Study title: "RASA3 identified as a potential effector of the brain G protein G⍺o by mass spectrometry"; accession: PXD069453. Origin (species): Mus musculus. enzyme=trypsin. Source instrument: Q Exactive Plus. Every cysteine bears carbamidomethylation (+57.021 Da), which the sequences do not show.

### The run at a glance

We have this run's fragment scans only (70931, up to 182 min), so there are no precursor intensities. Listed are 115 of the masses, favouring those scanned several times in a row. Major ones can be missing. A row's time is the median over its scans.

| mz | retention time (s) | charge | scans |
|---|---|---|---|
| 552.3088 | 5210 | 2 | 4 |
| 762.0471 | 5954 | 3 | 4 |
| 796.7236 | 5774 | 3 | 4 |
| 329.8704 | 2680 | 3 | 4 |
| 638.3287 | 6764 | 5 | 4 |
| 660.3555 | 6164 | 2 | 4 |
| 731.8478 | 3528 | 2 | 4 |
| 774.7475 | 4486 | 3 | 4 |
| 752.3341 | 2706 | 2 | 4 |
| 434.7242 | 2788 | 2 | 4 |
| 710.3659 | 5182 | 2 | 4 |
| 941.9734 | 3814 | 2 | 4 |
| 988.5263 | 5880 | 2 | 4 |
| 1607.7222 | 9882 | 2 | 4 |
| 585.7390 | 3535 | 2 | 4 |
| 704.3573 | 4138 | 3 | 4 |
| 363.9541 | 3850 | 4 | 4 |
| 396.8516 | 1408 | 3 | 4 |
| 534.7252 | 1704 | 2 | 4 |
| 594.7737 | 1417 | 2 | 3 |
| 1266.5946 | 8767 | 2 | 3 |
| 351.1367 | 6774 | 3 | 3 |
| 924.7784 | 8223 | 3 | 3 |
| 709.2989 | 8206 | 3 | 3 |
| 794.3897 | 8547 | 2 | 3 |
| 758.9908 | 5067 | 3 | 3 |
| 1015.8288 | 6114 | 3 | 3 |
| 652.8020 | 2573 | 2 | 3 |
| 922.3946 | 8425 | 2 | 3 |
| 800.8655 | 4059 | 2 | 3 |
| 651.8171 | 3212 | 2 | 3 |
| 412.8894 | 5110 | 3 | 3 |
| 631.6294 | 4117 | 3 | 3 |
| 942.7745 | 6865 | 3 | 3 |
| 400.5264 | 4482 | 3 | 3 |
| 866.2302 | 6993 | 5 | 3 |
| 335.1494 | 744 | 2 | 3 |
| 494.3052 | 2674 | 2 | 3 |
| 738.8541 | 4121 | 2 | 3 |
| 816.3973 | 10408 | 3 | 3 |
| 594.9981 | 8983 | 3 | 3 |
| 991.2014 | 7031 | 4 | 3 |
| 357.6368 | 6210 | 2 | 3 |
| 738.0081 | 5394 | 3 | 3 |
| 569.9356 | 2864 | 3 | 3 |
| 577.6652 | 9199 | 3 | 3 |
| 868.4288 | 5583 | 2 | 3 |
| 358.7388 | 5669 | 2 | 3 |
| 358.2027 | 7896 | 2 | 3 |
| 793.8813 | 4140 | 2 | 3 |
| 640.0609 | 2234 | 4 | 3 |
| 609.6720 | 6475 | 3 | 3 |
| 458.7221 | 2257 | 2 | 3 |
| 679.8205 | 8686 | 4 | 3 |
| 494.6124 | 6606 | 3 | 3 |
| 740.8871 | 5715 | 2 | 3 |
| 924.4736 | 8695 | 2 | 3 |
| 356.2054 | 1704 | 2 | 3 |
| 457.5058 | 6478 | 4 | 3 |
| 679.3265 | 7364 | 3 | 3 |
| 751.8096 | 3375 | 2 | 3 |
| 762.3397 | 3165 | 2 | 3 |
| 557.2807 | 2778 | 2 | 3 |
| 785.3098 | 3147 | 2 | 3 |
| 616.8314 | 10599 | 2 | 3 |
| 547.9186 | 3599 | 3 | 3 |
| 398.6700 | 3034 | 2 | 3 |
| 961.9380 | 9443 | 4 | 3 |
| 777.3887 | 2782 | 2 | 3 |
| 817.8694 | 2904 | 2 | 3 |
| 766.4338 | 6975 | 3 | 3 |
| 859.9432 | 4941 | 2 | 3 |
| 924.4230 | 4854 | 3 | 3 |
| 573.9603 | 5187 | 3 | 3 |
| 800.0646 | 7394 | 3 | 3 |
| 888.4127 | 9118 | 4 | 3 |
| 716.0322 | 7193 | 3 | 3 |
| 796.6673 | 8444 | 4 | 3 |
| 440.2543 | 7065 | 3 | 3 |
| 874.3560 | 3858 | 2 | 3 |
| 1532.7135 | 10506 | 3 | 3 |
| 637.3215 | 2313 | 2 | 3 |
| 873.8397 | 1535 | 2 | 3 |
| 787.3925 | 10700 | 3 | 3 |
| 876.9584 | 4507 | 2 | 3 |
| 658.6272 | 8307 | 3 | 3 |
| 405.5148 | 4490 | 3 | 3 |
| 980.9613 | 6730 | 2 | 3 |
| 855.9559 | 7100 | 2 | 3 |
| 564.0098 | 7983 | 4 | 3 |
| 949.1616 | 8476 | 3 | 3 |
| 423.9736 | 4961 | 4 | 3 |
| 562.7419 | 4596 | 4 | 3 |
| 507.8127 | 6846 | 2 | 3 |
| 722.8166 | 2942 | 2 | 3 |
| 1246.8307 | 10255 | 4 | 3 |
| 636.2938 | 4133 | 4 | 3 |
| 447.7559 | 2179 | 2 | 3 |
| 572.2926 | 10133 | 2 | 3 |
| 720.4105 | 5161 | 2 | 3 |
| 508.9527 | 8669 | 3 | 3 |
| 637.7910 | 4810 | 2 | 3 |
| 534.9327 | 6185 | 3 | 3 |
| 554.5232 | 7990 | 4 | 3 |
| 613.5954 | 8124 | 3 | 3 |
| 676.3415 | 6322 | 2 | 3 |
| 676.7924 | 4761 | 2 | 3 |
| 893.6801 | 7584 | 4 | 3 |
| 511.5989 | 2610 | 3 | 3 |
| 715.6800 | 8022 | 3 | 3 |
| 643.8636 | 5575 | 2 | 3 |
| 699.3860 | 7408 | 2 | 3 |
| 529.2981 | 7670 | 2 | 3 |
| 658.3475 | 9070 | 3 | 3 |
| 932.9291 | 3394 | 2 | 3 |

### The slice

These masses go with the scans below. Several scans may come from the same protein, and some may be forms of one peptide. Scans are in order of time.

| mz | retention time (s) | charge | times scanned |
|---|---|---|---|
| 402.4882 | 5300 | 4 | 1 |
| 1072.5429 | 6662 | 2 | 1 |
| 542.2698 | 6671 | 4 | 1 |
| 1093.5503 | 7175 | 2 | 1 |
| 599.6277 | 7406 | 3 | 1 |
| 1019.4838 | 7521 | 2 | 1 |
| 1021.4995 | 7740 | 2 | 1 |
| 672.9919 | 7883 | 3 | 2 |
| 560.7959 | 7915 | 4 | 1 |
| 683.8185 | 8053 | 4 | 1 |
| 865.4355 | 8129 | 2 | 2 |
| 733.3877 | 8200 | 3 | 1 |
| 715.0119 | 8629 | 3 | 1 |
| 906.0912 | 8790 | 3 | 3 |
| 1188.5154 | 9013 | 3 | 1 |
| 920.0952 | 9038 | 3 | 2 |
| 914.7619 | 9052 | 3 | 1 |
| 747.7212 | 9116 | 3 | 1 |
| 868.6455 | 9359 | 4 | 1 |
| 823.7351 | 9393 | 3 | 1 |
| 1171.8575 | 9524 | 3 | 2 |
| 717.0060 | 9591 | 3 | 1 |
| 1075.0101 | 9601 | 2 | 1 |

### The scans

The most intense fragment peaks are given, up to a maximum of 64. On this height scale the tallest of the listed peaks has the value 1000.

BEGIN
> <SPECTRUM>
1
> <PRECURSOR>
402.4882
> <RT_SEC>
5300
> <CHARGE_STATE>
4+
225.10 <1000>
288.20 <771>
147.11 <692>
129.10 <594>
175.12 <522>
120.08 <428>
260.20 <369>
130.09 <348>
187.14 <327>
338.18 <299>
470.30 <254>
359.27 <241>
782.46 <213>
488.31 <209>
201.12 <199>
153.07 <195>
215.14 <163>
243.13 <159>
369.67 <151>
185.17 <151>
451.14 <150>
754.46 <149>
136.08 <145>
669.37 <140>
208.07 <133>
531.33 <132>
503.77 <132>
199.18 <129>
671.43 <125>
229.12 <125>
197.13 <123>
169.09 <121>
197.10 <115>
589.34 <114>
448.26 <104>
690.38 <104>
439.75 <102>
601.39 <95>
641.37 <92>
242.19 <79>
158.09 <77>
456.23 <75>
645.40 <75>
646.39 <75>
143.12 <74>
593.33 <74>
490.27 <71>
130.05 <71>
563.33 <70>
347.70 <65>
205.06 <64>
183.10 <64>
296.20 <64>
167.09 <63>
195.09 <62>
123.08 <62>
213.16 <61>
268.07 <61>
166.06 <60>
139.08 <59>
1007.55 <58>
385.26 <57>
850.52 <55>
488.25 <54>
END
Peptide matches:
1. SHISIRPSQLEVLK | 99%
Matched peaks: 225.10 b2+; 147.11 y1+; 129.10 y1-H2O+; 260.20 y2+; 130.09 y1-NH3+; 338.18 b3+; 470.30 y4-H2O+; 359.27 y3+; 488.31 y4+; 503.77 b9++; 197.10 a2+; 448.26 y8-H2O++; 439.75 b8++; 601.39 y5+; 242.19 y2-H2O+; 347.70 b6++

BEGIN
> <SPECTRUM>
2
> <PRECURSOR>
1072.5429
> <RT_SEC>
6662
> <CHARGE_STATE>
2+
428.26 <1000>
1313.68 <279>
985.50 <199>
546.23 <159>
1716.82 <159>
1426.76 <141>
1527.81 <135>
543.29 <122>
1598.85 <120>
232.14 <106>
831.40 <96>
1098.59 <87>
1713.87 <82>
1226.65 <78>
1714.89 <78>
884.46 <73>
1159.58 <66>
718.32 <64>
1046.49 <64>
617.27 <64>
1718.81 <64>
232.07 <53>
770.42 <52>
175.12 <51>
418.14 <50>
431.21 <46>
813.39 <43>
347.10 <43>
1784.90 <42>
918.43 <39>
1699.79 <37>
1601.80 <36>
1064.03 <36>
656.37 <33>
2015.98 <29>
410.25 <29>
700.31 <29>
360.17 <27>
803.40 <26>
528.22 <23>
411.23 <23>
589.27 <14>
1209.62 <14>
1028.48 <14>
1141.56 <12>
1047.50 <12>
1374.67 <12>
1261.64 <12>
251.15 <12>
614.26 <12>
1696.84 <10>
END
Peptide matches:
1. KACADATLSQITNNIDPVGR | 99%
Matched peaks: 428.26 y4+; 1313.68 y12+; 985.50 y9+; 546.23 b5+; 1716.82 b16+; 1426.76 y13+; 1527.81 y14+; 543.29 y5+; 1598.85 y15+; 232.14 y2+; 831.40 b8+; 1098.59 y10+; 1713.87 y16+; 1226.65 y11+; 884.46 y8+; 1159.58 b11+; 718.32 b7+; 1046.49 b10+; 617.27 b6+; 232.07 internal AC; 770.42 y7+; 175.12 y1+; 418.14 internal ACAD; 431.21 b4+; 813.39 b8-H2O+; 347.10 internal CAD; 1784.90 y17+; 918.43 b9+; 1699.79 b16-NH3+; 1601.80 b15+; 1064.03 prec-NH3++; 656.37 y6+; 2015.98 y19+; 410.25 y4-H2O+; 700.31 b7-H2O+; 360.17 b3+; 528.22 b5-H2O+; 411.23 y4-NH3+; 589.27 a6+; 1209.62 y11-NH3+; 1028.48 b10-H2O+; 1141.56 b11-H2O+; 1374.67 b13+; 1696.84 y16-NH3+

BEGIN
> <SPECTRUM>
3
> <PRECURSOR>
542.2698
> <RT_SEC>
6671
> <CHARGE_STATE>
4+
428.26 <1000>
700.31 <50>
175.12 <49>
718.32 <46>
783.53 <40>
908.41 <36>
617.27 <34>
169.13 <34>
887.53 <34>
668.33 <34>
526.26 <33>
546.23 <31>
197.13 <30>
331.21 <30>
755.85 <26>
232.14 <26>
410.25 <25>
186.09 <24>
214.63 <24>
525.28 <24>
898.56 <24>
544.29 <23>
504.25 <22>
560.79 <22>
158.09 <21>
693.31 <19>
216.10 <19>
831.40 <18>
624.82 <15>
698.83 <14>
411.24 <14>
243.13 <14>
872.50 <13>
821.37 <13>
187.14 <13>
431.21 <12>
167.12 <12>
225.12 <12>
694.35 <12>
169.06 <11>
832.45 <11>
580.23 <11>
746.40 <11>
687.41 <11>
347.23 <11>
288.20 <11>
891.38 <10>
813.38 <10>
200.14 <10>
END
Peptide matches: not identified

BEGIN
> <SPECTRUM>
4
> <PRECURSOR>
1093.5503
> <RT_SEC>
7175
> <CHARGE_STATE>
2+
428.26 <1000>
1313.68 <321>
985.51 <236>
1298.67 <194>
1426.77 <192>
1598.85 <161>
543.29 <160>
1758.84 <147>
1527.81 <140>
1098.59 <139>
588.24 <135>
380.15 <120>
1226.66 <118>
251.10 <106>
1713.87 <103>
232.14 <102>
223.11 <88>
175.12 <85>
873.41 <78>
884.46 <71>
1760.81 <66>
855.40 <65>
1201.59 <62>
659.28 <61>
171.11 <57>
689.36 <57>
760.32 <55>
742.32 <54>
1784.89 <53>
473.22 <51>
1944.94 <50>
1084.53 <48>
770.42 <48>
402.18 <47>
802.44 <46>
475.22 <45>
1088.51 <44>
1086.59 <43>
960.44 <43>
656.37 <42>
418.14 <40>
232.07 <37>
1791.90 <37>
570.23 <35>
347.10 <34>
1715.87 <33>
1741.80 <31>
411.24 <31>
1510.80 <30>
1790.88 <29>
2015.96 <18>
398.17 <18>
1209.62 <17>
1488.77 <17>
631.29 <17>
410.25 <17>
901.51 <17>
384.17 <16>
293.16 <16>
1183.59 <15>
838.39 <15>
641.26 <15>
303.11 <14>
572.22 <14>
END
Against scan 2, the neutral mass is about 42.01 Da heavier. Shared peaks include that scan's y11+, y12+, y13+, y14+, y15+, y16+, y17+ and y19+. Shifted by that mass: that scan's b3+ to 402.18, b4+ to 473.22, b5+ to 588.24, b6+ to 659.28, b7+ to 760.32.
Peptide matches:
1. [+42.0106]-KACADATLSQITNNIDPVGR | 90%
Matched peaks: 428.26 y4+; 1313.68 y12+; 985.51 y9+; 1426.77 y13+; 1598.85 y15+; 543.29 y5+; 1758.84 b16+; 1527.81 y14+; 1098.59 y10+; 588.24 b5+; 1226.66 y11+; 1713.87 y16+; 232.14 y2+; 175.12 y1+; 873.41 b8+; 884.46 y8+; 855.40 b8-H2O+; 1201.59 b11+; 659.28 b6+; 171.11 b1+; 760.32 b7+; 742.32 b7-H2O+; 1784.89 y17+; 473.22 b4+; 1944.94 y18+; 1084.53 prec-H2O++; 770.42 y7+; 402.18 b3+; 1088.51 b10+; 960.44 b9+; 656.37 y6+; 418.14 internal ACAD; 232.07 internal AC; 570.23 b5-H2O+; 347.10 internal CAD; 1741.80 b16-NH3+; 411.24 y4-NH3+; 1510.80 y14-NH3+; 2015.96 y19+; 1209.62 y11-NH3+; 631.29 a6+; 410.25 y4-H2O+; 384.17 b3-H2O+; 1183.59 b11-H2O+; 641.26 b6-H2O+; 303.11 internal ACA

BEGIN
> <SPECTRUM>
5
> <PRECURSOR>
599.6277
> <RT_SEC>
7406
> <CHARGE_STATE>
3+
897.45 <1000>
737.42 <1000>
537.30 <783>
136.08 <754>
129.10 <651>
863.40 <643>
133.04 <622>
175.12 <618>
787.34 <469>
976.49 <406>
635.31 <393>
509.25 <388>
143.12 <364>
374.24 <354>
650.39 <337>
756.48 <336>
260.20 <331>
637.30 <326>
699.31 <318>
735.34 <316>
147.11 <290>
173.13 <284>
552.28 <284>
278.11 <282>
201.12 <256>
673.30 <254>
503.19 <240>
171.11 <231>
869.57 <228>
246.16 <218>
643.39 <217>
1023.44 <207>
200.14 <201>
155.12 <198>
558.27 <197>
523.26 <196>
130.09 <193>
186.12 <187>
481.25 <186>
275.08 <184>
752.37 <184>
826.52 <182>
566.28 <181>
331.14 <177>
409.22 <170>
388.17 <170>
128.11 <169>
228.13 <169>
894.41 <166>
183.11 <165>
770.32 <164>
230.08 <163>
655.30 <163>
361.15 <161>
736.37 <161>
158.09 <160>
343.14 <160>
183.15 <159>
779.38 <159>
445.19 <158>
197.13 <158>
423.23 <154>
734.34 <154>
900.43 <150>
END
Peptide matches:
1. VACGGLDNICSIYNLK | 99%
Matched peaks: 897.45 y7+; 737.42 y6+; 537.30 y4+; 136.08 Imm-Y; 129.10 y1-H2O+; 133.04 Imm-C(cam); 787.34 b8+; 143.12 a2+; 374.24 y3+; 650.39 y5+; 260.20 y2+; 147.11 y1+; 673.30 b7+; 503.19 internal DNIC; 171.11 b2+; 558.27 b6+; 130.09 y1-NH3+; 275.08 internal CGG; 331.14 b3+; 388.17 b4+; 228.13 internal GGL; 770.32 b8-NH3+; 361.15 internal ICS; 343.14 internal ICS-H2O; 445.19 b5+; 900.43 b9+

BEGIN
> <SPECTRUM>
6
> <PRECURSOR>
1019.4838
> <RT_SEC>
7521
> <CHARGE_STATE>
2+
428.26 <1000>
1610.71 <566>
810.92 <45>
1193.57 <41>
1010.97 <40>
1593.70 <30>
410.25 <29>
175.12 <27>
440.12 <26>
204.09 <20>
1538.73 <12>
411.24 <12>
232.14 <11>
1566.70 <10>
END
Peptide matches:
1. ACADATLSQITNNIDPVGR + a sodium ion in place of a proton (+21.982 Da) (site open) | 40%
Matched peaks: 428.26 y4+; 1610.71 b15+; 1010.97 prec-NH3++; 410.25 y4-H2O+; 175.12 y1+; 440.12 b4+; 411.24 y4-NH3+; 232.14 y2+

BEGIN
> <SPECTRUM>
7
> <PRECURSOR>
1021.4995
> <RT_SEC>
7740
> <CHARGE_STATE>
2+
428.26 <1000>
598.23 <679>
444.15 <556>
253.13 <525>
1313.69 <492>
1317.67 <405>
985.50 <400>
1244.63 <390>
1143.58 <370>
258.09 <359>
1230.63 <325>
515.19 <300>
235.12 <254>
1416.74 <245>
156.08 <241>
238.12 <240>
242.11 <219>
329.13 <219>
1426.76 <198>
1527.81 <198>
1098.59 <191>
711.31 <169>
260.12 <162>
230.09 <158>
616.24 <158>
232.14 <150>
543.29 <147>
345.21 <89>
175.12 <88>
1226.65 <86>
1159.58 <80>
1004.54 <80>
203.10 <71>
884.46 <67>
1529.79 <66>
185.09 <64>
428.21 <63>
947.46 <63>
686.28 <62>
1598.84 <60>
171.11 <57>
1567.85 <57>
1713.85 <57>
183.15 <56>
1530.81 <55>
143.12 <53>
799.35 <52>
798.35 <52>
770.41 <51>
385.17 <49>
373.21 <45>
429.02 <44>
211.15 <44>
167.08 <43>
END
Compared with scan 2, this peptide measures about 102.09 Da lighter. Recurring here: scan 2's y8+, y9+, y10+, y11+, y12+, y13+, y14+ and y15+. Shifted by that mass: that scan's b3+ to 258.09 (b2+ here), b4+ to 329.13 (b3+ here), b5+ to 444.15 (b4+ here), b6+ to 515.19 (b5+ here), b7+ to 616.24 (b6+ here).
Peptide matches:
1. [+26.0157]-ACADATLSQITNNIDPVGR | 90%
Matched peaks: 428.26 y4+; 598.23 b6-H2O+; 444.15 b4+; 1313.69 y12+; 985.50 y9+; 258.09 b2+; 515.19 b5+; 329.13 b3+; 1426.76 y13+; 1527.81 y14+; 1098.59 y10+; 711.31 b7-H2O+; 230.09 a2+; 616.24 b6+; 232.14 y2+; 543.29 y5+; 175.12 y1+; 1226.65 y11+; 884.46 y8+; 1598.84 y15+; 799.35 b8-H2O+ M+1; 798.35 b8-H2O+; 770.41 y7+; 373.21 internal ATLS

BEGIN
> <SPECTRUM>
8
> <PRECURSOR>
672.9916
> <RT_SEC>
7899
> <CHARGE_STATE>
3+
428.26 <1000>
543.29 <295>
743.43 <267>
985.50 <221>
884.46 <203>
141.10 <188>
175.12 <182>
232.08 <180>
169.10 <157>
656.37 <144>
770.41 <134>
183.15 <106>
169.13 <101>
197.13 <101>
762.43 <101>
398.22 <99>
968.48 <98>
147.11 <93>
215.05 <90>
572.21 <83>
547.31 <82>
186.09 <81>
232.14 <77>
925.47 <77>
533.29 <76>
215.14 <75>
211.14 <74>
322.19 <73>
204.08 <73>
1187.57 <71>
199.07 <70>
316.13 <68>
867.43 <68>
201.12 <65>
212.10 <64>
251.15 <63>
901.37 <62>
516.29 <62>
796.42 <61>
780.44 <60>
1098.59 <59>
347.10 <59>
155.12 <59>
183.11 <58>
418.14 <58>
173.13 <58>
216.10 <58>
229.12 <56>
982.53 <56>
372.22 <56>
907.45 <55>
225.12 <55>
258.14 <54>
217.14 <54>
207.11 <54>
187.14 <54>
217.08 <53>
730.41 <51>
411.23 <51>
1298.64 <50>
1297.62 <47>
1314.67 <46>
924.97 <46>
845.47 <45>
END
Compared with scan 7, this peptide measures about 25.03 Da lighter. Recurring here: that scan's y1+, y2+, y4+, y5+, y7+, y8+, y9+ and y10+.
Peptide matches:
1. ACADATLSQ[+0.9840]ITNNIDPVGR | 95%
Matched peaks: 428.26 y4+; 543.29 y5+; 985.50 y9+; 884.46 y8+; 175.12 y1+; 232.08 b2+; 656.37 y6+; 770.41 y7+; 169.13 internal PV-CO; 197.13 internal PV; 968.48 y9-NH3+; 572.21 b6-H2O+; 232.14 y2+; 215.14 internal TL; 204.08 a2+; 199.07 internal SQ[+0.9840]-H2O; 867.43 y8-NH3+; 201.12 internal LS; 901.37 b9-H2O+; 1098.59 y10+; 347.10 internal CAD; 183.11 internal LS-H2O; 418.14 b4+; 173.13 internal LS-CO; 216.10 internal TN; 229.12 internal ID; 187.14 internal TL-CO; 217.08 internal SQ[+0.9840]; 411.23 y4-NH3+; 1314.67 y12+

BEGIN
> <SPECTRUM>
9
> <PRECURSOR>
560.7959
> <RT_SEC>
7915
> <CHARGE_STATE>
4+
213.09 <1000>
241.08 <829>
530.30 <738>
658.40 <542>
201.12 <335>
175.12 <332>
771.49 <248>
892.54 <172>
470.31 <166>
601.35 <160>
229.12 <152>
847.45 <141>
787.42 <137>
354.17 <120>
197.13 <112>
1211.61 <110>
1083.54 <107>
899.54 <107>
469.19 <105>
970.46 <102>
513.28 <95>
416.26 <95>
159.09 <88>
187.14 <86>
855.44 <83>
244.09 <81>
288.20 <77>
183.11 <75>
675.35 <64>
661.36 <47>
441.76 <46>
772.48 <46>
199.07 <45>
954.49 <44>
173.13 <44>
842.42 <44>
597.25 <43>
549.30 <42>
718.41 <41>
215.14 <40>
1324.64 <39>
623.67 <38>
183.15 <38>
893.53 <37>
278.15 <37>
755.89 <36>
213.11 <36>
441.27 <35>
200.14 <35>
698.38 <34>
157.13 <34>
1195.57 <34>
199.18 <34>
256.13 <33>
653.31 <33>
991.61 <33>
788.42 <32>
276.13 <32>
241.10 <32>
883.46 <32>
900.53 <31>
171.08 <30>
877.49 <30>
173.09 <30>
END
Peptide matches:
1. [+42.0106]-SELDQLRQEAEQLKNQIR | 99%
Matched peaks: 241.08 b2-H2O+; 530.30 y4+; 658.40 y5+; 201.12 internal LD-CO; 175.12 y1+; 771.49 y6+; 229.12 internal LD; 354.17 b3-H2O+; 899.54 y7+; 469.19 b4-H2O+; 513.28 y4-NH3+; 416.26 y3+; 244.09 internal DQ; 288.20 y2+; 661.36 y16+++; 441.76 y7-NH3++; 597.25 b5-H2O+; 623.67 y15+++; 877.49 y14++

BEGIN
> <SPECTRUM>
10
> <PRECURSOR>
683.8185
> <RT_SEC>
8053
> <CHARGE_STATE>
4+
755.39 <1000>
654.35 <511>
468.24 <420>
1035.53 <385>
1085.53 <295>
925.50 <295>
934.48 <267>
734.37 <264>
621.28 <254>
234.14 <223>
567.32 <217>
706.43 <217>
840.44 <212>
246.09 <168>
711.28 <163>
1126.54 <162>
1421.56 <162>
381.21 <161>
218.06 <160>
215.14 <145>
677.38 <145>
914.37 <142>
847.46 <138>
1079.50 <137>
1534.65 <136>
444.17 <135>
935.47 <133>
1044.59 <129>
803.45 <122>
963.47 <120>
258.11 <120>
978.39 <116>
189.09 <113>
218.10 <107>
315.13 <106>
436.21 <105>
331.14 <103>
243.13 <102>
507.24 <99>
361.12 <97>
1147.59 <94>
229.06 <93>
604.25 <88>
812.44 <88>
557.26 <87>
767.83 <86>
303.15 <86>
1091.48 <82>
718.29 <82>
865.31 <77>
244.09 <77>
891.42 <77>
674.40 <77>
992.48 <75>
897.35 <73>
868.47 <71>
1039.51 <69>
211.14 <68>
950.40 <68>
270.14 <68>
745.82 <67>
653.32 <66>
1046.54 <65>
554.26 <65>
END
Peptide matches:
1. ADQELM[+15.9949]TYSHDNIICGITSVSFSK | 99%
Matched peaks: 755.39 y7+; 654.35 y6+; 468.24 y4+; 1085.53 y10+; 925.50 y9+; 234.14 y2+; 567.32 y5+; 711.28 b12++; 1421.56 b12+; 381.21 y3+; 218.06 internal CG; 215.14 internal IT; 1079.50 y19-H2O++; 1534.65 b13+; 444.17 b4+; 258.11 internal QE; 189.09 internal TS; 315.13 b3+; 331.14 internal ICG; 243.13 internal EL; 557.26 b5+; 767.83 b13++; 244.09 internal DQ; 868.47 y8+

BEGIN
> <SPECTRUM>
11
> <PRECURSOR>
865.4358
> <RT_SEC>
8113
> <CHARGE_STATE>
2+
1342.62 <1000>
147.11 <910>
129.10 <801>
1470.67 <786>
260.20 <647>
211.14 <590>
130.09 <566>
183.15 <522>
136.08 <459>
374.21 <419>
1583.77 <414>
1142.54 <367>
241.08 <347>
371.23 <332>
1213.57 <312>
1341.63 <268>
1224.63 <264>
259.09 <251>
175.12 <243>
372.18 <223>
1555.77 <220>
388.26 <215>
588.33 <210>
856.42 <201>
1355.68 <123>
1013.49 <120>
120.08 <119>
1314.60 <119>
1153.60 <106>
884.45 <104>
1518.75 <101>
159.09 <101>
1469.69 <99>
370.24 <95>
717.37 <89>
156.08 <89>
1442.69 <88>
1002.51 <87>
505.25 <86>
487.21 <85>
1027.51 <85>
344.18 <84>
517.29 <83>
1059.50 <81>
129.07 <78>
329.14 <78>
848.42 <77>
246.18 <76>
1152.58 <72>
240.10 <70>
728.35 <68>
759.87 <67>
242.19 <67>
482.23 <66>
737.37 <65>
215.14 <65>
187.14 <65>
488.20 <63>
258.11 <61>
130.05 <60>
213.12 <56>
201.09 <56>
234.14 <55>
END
Peptide matches:
1. [+43.0058]-SELDQLRQEAEQLK | 80%
Matched peaks: 1342.62 b11+; 147.11 y1+; 129.10 y1-H2O+; 1470.67 b12+; 260.20 y2+; 130.09 y1-NH3+; 1583.77 b13+; 1142.54 b9+; 371.23 y3-NH3+; 1213.57 b10+; 1555.77 a13+; 388.26 y3+; 588.33 y5+; 856.42 prec-H2O++; 1013.49 b8+; 370.24 y3-H2O+; 717.37 y6+; 1442.69 a12+; 517.29 y4+; 329.14 internal QEA; 240.10 internal QE-H2O; 242.19 y2-H2O+; 488.20 b4+; 258.11 internal QE; 201.09 internal EA

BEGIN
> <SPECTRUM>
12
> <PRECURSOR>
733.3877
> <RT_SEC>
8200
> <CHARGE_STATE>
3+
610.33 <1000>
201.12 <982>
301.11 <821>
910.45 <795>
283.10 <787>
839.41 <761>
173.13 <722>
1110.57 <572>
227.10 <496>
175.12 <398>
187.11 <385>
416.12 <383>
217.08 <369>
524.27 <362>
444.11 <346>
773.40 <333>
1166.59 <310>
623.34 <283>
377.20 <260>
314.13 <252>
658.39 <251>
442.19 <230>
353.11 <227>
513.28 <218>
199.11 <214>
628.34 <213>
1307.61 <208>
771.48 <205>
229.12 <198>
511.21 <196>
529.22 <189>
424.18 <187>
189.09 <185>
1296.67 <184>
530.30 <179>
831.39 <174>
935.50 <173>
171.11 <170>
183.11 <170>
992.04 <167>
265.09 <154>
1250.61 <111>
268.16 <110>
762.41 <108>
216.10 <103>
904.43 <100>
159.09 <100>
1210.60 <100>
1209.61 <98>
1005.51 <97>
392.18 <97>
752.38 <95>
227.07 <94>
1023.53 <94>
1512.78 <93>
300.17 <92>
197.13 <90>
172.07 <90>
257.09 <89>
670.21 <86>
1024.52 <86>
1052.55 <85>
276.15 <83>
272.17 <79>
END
Relative to scan 9, this peptide measures about 42.01 Da lighter. Shared peaks include that scan's y1+, y4+, y5+ and y6+.
Peptide matches:
1. SELDQLRQEAEQLKNQIR | 90%
Matched peaks: 175.12 y1+; 217.08 b2+; 658.39 y5+; 513.28 y4-NH3+; 771.48 y6+; 189.09 a2+; 530.30 y4+

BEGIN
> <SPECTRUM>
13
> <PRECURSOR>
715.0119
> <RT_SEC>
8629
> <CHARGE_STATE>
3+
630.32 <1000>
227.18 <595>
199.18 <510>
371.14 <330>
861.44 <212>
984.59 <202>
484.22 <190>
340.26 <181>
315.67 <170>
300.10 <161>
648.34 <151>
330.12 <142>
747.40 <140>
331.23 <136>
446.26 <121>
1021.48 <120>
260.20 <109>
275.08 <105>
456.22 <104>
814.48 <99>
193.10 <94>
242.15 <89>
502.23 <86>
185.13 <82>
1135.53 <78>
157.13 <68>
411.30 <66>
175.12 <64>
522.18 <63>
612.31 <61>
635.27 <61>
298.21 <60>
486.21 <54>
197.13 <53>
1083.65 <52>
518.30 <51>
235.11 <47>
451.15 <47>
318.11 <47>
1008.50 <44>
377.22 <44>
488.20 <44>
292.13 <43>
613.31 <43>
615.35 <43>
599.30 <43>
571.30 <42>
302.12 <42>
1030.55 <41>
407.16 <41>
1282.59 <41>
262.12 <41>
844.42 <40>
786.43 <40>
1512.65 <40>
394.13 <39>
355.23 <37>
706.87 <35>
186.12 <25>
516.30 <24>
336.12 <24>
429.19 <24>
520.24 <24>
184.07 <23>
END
Peptide matches:
1. LLLAGYDDFNCNVW[+15.9949]DALK | 90%
Matched peaks: 630.32 y5-H2O+; 227.18 b2+; 199.18 a2+; 861.44 b8+; 340.26 b3+; 315.67 y5-H2O++; 648.34 y5+; 747.40 y6+; 331.23 y3+; 446.26 y4+; 1021.48 y8+; 260.20 y2+; 275.08 internal NC; 242.15 internal LAG; 502.23 internal W[+15.9949]DAL; 185.13 internal LA; 1135.53 y9+; 157.13 internal LA-CO; 411.30 b4+; 298.21 internal LLA; 451.15 internal GYDD; 318.11 internal W[+15.9949]D; 1008.50 b9+; 292.13 internal AGY; 407.16 internal AGYD; 1282.59 b11+; 262.12 internal FN; 844.42 y7-NH3+; 1512.65 y12+; 394.13 internal YDD; 355.23 internal LLAG; 336.12 internal GYD

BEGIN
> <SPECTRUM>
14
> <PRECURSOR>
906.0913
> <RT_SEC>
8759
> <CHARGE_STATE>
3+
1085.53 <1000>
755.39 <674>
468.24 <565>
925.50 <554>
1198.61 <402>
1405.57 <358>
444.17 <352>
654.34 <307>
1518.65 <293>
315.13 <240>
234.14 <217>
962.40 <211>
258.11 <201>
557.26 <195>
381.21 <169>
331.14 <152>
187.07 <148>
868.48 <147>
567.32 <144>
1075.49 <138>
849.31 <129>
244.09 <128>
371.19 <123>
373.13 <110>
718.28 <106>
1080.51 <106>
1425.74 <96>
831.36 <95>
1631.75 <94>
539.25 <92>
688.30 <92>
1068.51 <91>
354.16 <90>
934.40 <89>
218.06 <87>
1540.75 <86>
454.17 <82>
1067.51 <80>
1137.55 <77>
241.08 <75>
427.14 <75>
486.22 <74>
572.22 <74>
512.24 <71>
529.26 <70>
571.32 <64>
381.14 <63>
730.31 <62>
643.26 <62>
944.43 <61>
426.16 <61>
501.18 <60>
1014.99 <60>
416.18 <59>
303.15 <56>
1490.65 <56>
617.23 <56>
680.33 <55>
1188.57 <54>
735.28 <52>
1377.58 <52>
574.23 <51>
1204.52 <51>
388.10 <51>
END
Relative to scan 10, this peptide measures about 15.99 Da lighter. Shared peaks include that scan's y2+, y3+, y4+, y6+, y7+, y8+, y9+ and y10+. Moved by the same mass: scan 10's b12+ to 1405.57, b13+ to 1518.65.
Peptide matches:
1. ADQELMTYSHDNIICGITSVSFSK | 99%
Matched peaks: 1085.53 y10+; 755.39 y7+; 468.24 y4+; 925.50 y9+; 1198.61 y11+; 1405.57 b12+; 444.17 b4+; 654.34 y6+; 1518.65 b13+; 315.13 b3+; 234.14 y2+; 258.11 internal QE; 557.26 b5+; 381.21 y3+; 331.14 internal ICG; 187.07 b2+; 868.48 y8+; 1075.49 b19++; 244.09 internal DQ; 371.19 internal QEL; 373.13 internal DQE; 1080.51 y19++; 1425.74 y13+; 688.30 b6+; 1068.51 y10-NH3+; 934.40 b8-H2O+; 218.06 internal CG; 1540.75 y14+; 454.17 internal SHDN; 1067.51 y10-H2O+; 427.14 b4-NH3+; 486.22 internal DQEL; 529.26 a5+; 426.16 b4-H2O+; 1014.99 y18++; 416.18 a4+; 1490.65 a13+; 1377.58 a12+

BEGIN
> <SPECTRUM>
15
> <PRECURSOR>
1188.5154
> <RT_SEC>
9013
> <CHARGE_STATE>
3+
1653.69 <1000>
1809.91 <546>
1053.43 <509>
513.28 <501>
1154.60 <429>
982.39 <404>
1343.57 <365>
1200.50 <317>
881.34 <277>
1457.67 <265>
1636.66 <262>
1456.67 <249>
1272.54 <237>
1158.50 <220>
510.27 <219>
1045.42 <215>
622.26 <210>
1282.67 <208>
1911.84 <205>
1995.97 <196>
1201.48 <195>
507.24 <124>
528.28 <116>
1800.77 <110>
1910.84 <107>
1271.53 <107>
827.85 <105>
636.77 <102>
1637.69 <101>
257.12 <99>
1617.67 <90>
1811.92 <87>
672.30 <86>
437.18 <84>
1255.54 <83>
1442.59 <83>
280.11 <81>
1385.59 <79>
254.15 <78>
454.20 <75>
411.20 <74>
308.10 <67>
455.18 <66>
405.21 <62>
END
Peptide matches:
1. [+42.0106]-QTFTGHESDINAICFFPNGNAFATGSDDATCR | 85%
Matched peaks: 1653.69 y16+; 1053.43 y10+; 982.39 y9+; 1343.57 b12+; 1200.50 y11+; 881.34 y8+; 1457.67 b13+ M+1; 1636.66 y16-NH3+; 1456.67 b13+; 1272.54 b11+; 1158.50 b10+; 1045.42 b9+; 622.26 y5+; 1911.84 b16+ M+1; 507.24 y4+; 1800.77 y17+; 1910.84 b16+; 1271.53 y12+; 636.77 b11++; 1637.69 y30-H2O++; 672.30 b12++; 1255.54 b11-NH3+; 1442.59 y14+; 1385.59 y13+; 454.20 internal PNGNA

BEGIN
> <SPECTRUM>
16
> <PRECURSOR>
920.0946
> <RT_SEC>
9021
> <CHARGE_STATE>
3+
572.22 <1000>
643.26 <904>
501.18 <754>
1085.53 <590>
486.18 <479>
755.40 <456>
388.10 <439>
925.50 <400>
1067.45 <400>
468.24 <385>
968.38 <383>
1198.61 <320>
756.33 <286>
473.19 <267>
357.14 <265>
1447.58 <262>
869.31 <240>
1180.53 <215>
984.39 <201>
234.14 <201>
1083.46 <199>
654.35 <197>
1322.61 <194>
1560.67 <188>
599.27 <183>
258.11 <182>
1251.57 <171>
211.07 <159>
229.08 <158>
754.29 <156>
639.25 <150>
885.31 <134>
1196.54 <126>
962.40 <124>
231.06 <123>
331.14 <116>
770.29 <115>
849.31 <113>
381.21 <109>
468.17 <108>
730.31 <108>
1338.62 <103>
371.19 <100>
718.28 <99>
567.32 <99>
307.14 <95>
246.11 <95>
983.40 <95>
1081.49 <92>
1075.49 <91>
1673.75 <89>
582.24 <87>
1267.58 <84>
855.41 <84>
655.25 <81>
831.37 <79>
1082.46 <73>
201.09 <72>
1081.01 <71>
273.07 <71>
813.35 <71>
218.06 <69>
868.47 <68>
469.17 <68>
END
Against scan 14, this peptide measures about 42.01 Da heavier. The peaks in common include that scan's y3+, y4+, y6+, y7+, y8+, y9+, y10+ and y11+. Shifted by that mass: that scan's b2+ to 229.08, b3+ to 357.14, b4+ to 486.18, b5+ to 599.27, b6+ to 730.31.
Peptide matches:
1. [+42.0106]-ADQELMTYSHDNIICGITSVSFSK | 75%
Matched peaks: 1085.53 y10+; 486.18 b4+; 755.40 y7+; 925.50 y9+; 468.24 y4+; 1198.61 y11+; 357.14 b3+; 1447.58 b12+; 1180.53 b21-H2O++; 234.14 y2+; 654.35 y6+; 1560.67 b13+; 599.27 b5+; 258.11 internal QE; 211.07 b2-H2O+; 229.08 b2+; 331.14 internal ICG; 381.21 y3+; 468.17 b4-H2O+; 730.31 b6+; 371.19 internal QEL; 567.32 y5+; 1673.75 b14+; 582.24 b5-NH3+; 201.09 a2+; 813.35 b7-H2O+; 218.06 internal CG; 868.47 y8+

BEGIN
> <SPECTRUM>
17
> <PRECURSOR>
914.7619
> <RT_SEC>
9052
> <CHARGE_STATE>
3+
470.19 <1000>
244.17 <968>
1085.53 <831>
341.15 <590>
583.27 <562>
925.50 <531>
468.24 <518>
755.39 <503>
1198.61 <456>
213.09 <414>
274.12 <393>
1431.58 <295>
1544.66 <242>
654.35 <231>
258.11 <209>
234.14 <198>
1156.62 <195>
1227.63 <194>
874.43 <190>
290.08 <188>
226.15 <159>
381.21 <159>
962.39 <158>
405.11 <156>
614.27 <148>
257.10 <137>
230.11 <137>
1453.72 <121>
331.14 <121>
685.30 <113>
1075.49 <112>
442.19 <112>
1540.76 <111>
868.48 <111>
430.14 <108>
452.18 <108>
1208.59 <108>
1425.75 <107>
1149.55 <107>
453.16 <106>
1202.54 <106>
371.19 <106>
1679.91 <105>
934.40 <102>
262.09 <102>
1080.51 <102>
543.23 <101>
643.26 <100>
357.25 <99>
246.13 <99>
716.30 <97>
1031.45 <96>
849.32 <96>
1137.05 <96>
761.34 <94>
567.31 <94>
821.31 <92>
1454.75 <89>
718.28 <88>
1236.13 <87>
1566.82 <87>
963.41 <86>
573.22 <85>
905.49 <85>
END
Compared with scan 14, this peptide measures about 26.01 Da heavier. The peaks in common include that scan's y7+, y8+, y9+, y10+, y11+, y13+, y14+ and y19++. Moved by the same mass: that scan's b2+ to 213.09, b3+ to 341.15, b4+ to 470.19, b5+ to 583.27, b12+ to 1431.58.
Peptide matches:
1. [+26.0157]-ADQELMTYSHDNIICGITSVSFSK | 85%
Matched peaks: 470.19 b4+; 1085.53 y10+; 341.15 b3+; 583.27 b5+; 925.50 y9+; 468.24 y4+; 755.39 y7+; 1198.61 y11+; 213.09 b2+; 274.12 internal IC; 1431.58 b12+; 1544.66 b13+; 654.35 y6+; 258.11 internal QE; 234.14 y2+; 381.21 y3+; 230.11 internal QE-CO; 331.14 internal ICG; 442.19 a4+; 1540.76 y14+; 868.48 y8+; 452.18 b4-H2O+; 1425.75 y13+; 453.16 b4-NH3+; 371.19 internal QEL; 1080.51 y19++; 246.13 internal IC-CO; 716.30 b12++; 1137.05 y20++; 567.31 y5+

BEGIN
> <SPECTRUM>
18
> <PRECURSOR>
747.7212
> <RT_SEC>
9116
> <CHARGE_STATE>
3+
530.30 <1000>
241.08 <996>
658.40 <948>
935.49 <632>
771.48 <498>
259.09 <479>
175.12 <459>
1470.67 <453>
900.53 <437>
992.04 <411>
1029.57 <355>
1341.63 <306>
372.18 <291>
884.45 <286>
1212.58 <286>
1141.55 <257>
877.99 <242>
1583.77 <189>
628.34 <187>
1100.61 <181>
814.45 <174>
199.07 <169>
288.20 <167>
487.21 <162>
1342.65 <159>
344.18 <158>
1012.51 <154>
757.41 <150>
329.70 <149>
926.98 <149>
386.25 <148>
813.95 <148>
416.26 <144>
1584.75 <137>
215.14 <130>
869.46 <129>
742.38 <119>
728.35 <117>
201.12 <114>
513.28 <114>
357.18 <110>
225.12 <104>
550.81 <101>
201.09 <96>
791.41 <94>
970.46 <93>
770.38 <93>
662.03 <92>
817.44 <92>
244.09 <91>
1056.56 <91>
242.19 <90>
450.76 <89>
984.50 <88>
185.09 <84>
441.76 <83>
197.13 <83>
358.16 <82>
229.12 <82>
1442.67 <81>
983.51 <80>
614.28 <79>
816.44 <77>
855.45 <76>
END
Peptide matches: no reliable match

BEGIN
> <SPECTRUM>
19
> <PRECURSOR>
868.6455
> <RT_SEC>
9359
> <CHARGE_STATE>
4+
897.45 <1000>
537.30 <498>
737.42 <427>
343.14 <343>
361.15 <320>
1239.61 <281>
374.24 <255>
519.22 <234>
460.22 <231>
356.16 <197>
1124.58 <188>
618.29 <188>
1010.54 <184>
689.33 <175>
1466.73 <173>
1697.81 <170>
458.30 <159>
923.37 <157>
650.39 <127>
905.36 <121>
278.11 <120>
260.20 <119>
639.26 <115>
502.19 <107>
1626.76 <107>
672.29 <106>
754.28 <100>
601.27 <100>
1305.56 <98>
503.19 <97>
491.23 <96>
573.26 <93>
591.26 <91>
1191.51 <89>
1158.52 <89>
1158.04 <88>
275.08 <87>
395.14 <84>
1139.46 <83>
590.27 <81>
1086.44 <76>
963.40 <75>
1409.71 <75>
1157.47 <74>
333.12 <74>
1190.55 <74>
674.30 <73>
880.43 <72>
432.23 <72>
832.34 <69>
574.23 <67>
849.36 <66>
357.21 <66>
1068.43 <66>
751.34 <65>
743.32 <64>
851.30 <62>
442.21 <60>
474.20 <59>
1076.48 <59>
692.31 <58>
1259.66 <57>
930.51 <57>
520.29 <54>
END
Relative to scan 5, the neutral mass is about 1674.69 Da heavier. Recurring here: scan 5's y2+, y3+, y4+, y5+, y6+ and y7+.
Peptide matches:
1. SSWVMTCAYAPSGNYVACGGLDNICSIYNLK | 99%
Matched peaks: 897.45 y7+; 537.30 y4+; 737.42 y6+; 343.14 b3-H2O+; 361.15 b3+; 1239.61 y10+; 374.24 y3+; 519.22 internal PSGNY; 460.22 b4+; 356.16 internal PSGN; 1124.58 y9+; 618.29 internal PSGNYV; 1010.54 y8+; 1466.73 y13+; 1697.81 y15+; 923.37 b8+; 650.39 y5+; 905.36 b8-H2O+; 278.11 internal NY; 260.20 y2+; 1626.76 y14+; 503.19 internal DNIC; 591.26 b5+; 1158.04 y21++; 275.08 internal CGG; 395.14 internal CAY; 1139.46 b10-H2O+; 1086.44 b9+; 1409.71 y12+; 1157.47 b10+; 333.12 internal TCA; 674.30 b6-H2O+; 880.43 y7-NH3+; 432.23 a4+; 357.21 y3-NH3+; 1068.43 b9-H2O+; 442.21 b4-H2O+; 692.31 b6+

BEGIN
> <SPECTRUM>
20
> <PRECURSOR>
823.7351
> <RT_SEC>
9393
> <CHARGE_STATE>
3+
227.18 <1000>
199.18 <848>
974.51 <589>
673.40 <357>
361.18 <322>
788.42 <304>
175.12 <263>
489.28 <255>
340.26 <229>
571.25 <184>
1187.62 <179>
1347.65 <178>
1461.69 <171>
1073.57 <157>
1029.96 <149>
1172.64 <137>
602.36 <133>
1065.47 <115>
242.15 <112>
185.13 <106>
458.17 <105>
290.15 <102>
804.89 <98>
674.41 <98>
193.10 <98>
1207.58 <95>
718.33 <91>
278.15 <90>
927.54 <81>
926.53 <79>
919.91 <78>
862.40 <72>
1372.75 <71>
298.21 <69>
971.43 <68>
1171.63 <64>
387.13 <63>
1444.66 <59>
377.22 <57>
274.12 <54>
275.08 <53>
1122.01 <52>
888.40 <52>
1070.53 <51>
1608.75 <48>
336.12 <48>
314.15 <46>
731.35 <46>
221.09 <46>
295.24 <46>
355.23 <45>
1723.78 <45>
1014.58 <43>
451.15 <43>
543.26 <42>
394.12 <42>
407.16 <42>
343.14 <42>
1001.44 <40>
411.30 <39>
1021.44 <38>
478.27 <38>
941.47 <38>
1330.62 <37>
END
Against scan 13, this peptide measures about 326.17 Da heavier. The peaks in common include scan 13's b2+, b3+ and b4+. Moved by the same mass: scan 13's y5+ to 974.51 (y8+ here), y6+ to 1073.57 (y9+ here), y8+ to 1347.65 (y11+ here), y9+ to 1461.69 (y12+ here).
Peptide matches:
1. LLLAGYDDFNCNVWDALKADR | 99%
Matched peaks: 227.18 b2+; 199.18 a2+; 974.51 y8+; 673.40 y6+; 361.18 y3+; 788.42 y7+; 175.12 y1+; 489.28 y4+; 340.26 b3+; 1187.62 y10+; 1347.65 y11+; 1461.69 y12+; 1073.57 y9+; 1029.96 y17++; 602.36 y5+; 1065.47 y18++; 242.15 internal LAG; 185.13 internal LA; 290.15 y2+; 804.89 y13++; 193.10 internal GY-CO; 919.91 y15++; 862.40 y14++; 298.21 internal LLA; 1444.66 y12-NH3+; 275.08 internal NC; 1122.01 y19++; 1608.75 y13+; 336.12 internal GYD; 731.35 y12++; 221.09 internal GY; 355.23 internal LLAG; 1723.78 y14+; 451.15 internal GYDD; 394.12 internal YDD; 407.16 internal AGYD; 1001.44 y16++; 411.30 b4+; 1021.44 y17-NH3++; 1330.62 y11-NH3+

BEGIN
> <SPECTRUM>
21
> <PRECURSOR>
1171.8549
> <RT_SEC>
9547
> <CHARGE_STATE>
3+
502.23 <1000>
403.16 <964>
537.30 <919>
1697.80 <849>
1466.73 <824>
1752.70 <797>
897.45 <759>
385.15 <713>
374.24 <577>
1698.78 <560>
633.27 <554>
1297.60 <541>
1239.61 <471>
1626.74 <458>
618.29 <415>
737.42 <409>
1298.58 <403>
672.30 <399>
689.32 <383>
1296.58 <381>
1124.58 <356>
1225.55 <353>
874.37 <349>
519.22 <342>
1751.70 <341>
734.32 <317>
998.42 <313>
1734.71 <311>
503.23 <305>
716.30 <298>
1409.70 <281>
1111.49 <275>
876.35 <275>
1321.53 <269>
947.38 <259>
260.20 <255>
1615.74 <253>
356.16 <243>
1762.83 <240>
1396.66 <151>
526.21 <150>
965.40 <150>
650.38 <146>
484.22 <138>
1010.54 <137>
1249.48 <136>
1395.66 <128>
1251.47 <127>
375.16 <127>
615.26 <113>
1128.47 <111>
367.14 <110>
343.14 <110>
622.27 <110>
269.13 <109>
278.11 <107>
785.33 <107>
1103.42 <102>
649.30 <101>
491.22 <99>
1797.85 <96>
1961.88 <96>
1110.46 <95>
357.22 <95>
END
Against scan 19, this peptide measures about 41.99 Da heavier. The peaks in common include that scan's y7+, y8+, y9+, y10+, y12+, y13+, y14+ and y15+. Shifted by that mass: that scan's b5+ to 633.27, b6+ to 734.32.
Peptide matches:
1. [+42.0106]-SSWVMTCAYAPSGNYVACGGLDNICSIYNLK | 85%
Matched peaks: 502.23 b4+; 403.16 b3+; 537.30 y4+; 1697.80 y15+; 1466.73 y13+; 897.45 y7+; 385.15 b3-H2O+; 374.24 y3+; 633.27 b5+; 1239.61 y10+; 1626.74 y14+; 618.29 internal PSGNYV; 737.42 y6+; 1124.58 y9+; 519.22 internal PSGNY; 734.32 b6+; 716.30 b6-H2O+; 1409.70 y12+; 876.35 b7-H2O+; 947.38 b8-H2O+; 260.20 y2+; 356.16 internal PSGN; 965.40 b8+; 650.38 y5+; 484.22 b4-H2O+; 1010.54 y8+; 375.16 a3+; 615.26 b5-H2O+; 278.11 internal NY; 1110.46 b9-H2O+; 357.22 y3-NH3+

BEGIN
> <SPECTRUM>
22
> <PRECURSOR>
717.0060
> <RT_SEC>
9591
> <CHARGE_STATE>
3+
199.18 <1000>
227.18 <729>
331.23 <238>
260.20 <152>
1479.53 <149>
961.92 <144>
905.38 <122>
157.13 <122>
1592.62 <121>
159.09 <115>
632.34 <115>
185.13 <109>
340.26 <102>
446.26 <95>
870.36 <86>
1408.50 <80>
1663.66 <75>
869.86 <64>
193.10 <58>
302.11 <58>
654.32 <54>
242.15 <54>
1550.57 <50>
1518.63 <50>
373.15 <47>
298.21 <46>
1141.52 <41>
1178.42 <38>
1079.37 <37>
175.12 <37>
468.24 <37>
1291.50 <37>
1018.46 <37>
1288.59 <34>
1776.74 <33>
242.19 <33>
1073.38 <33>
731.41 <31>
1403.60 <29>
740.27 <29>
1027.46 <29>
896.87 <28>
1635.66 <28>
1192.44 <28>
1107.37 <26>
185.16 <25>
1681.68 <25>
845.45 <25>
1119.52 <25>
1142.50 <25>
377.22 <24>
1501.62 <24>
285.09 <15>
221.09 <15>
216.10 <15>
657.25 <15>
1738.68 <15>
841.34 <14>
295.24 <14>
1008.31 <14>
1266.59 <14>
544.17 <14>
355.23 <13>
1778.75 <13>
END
Against scan 13, the neutral mass is about 5.98 Da heavier. The peaks in common include that scan's b2+, b3+, y2+, y3+ and y4+. Shifted by that mass: that scan's y12+ to 1518.63.
Peptide matches:
1. LLLAGYDDFNCNVWDALK and a sodium ion in place of a proton (+21.982 Da), position not fixed by the fragments | 90%
Matched peaks: 199.18 a2+; 227.18 b2+; 331.23 y3+; 260.20 y2+; 961.92 y16++; 905.38 y15++; 157.13 internal LA-CO; 159.09 Imm-W; 632.34 y5+; 185.13 internal LA; 340.26 b3+; 446.26 y4+; 870.36 y14++ M+1; 869.86 y14++; 193.10 internal GY-CO; 302.11 internal WD; 242.15 internal LAG; 1518.63 y12+; 373.15 internal WDA; 298.21 internal LLA; 1018.46 y17++; 242.19 y2-H2O+; 731.41 y6+; 1403.60 y11+; 896.87 y15-NH3++; 1681.68 y13+; 845.45 y7+; 1119.52 y9+; 1501.62 y12-NH3+; 285.09 internal D[+21.9819]F; 221.09 internal GY; 841.34 y13++; 1266.59 y10+; 355.23 internal LLAG

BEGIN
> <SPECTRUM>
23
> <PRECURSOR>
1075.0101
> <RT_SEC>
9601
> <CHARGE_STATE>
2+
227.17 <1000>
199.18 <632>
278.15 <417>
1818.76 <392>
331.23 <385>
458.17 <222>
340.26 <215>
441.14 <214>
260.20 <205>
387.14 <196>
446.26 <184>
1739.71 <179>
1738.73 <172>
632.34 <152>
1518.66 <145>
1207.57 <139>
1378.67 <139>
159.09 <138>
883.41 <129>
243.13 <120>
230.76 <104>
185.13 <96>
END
The same neutral mass as scan 22, at another charge and at about the same time. A modification may sit on another residue here, which would move the fragments between the two sites. The peaks in common include that scan's b2+, b3+, y2+, y3+, y4+ and y5+.
Peptide matches:
1. LLLAGYDDFNCNVWDALK, carrying a sodium ion in place of a proton (+21.982 Da) at an undetermined site | 90%
Matched peaks: 227.17 b2+; 199.18 a2+; 1818.76 b15+; 331.23 y3+; 340.26 b3+; 260.20 y2+; 446.26 y4+; 632.34 y5+; 159.09 Imm-W; 185.13 internal LA

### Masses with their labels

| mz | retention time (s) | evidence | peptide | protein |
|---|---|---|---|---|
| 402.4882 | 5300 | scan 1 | SHISIRPSQLEVLK | Ptpmt1 |
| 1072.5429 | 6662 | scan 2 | KACADATLSQITNNIDPVGR | Gnb1 |
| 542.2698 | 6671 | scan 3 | unknown | - |
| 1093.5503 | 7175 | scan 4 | [+42.0106]-KACADATLSQITNNIDPVGR | Gnb1 |
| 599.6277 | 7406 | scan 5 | VACGGLDNICSIYNLK | Gnb1 (or a close relative) |
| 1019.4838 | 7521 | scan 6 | ACADATLSQITNNIDPVGR, carrying a sodium ion in place of a proton (+21.982 Da) at an undetermined site (only a guess) | Gnb1, if the peptide is right |
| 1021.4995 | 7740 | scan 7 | [+26.0157]-ACADATLSQITNNIDPVGR | Gnb1 |
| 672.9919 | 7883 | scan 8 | ACADATLSQ[+0.9840]ITNNIDPVGR | Gnb1 |
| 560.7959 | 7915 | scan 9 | [+42.0106]-SELDQLRQEAEQLKNQIR | Gnb1 |
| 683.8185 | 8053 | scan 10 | ADQELM[+15.9949]TYSHDNIICGITSVSFSK | Gnb1 |
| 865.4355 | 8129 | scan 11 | [+43.0058]-SELDQLRQEAEQLK (uncertain) | Gnb1, if the peptide is right |
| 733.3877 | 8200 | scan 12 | SELDQLRQEAEQLKNQIR | Gnb1 |
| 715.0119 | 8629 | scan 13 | LLLAGYDDFNCNVW[+15.9949]DALK | Gnb1 |
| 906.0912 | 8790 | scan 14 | ADQELMTYSHDNIICGITSVSFSK | Gnb1 |
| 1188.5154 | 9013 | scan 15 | [+42.0106]-QTFTGHESDINAICFFPNGNAFATGSDDATCR | Gnb1 |
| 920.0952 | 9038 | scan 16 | [+42.0106]-ADQELMTYSHDNIICGITSVSFSK (uncertain) | Gnb1, if the peptide is right |
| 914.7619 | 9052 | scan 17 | [+26.0157]-ADQELMTYSHDNIICGITSVSFSK | Gnb1 |
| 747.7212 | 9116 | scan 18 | unknown | - |
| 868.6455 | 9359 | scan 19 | SSWVMTCAYAPSGNYVACGGLDNICSIYNLK | Gnb1 (or a close relative) |
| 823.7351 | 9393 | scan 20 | LLLAGYDDFNCNVWDALKADR | Gnb1 |
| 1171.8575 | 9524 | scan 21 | [+42.0106]-SSWVMTCAYAPSGNYVACGGLDNICSIYNLK | Gnb1 (or a close relative) |
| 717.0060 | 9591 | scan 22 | LLLAGYDDFNCNVWDALK and a sodium ion in place of a proton (+21.982 Da), position not fixed by the fragments | Gnb1 |
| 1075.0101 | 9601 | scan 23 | LLLAGYDDFNCNVWDALK with a sodium ion in place of a proton (+21.982 Da); the site is not settled | Gnb1 |

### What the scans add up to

- Scans 2, 4, 5, 7, 8, 9, 10, 12, 13, 14, 15, 17, 19, 20, 21, 22 and 23: 9 peptides of Guanine nucleotide-binding protein G(I)/G(S)/G(T) subunit beta-1 (Gnb1, P62874). These scans cover residues 2-19, 23-42, 97-127, 220-251, 257-280 and 284-304 of its 340 residues. 2 of the peptides could also come from a close relative. Scans 6, 11 and 16 may belong here too.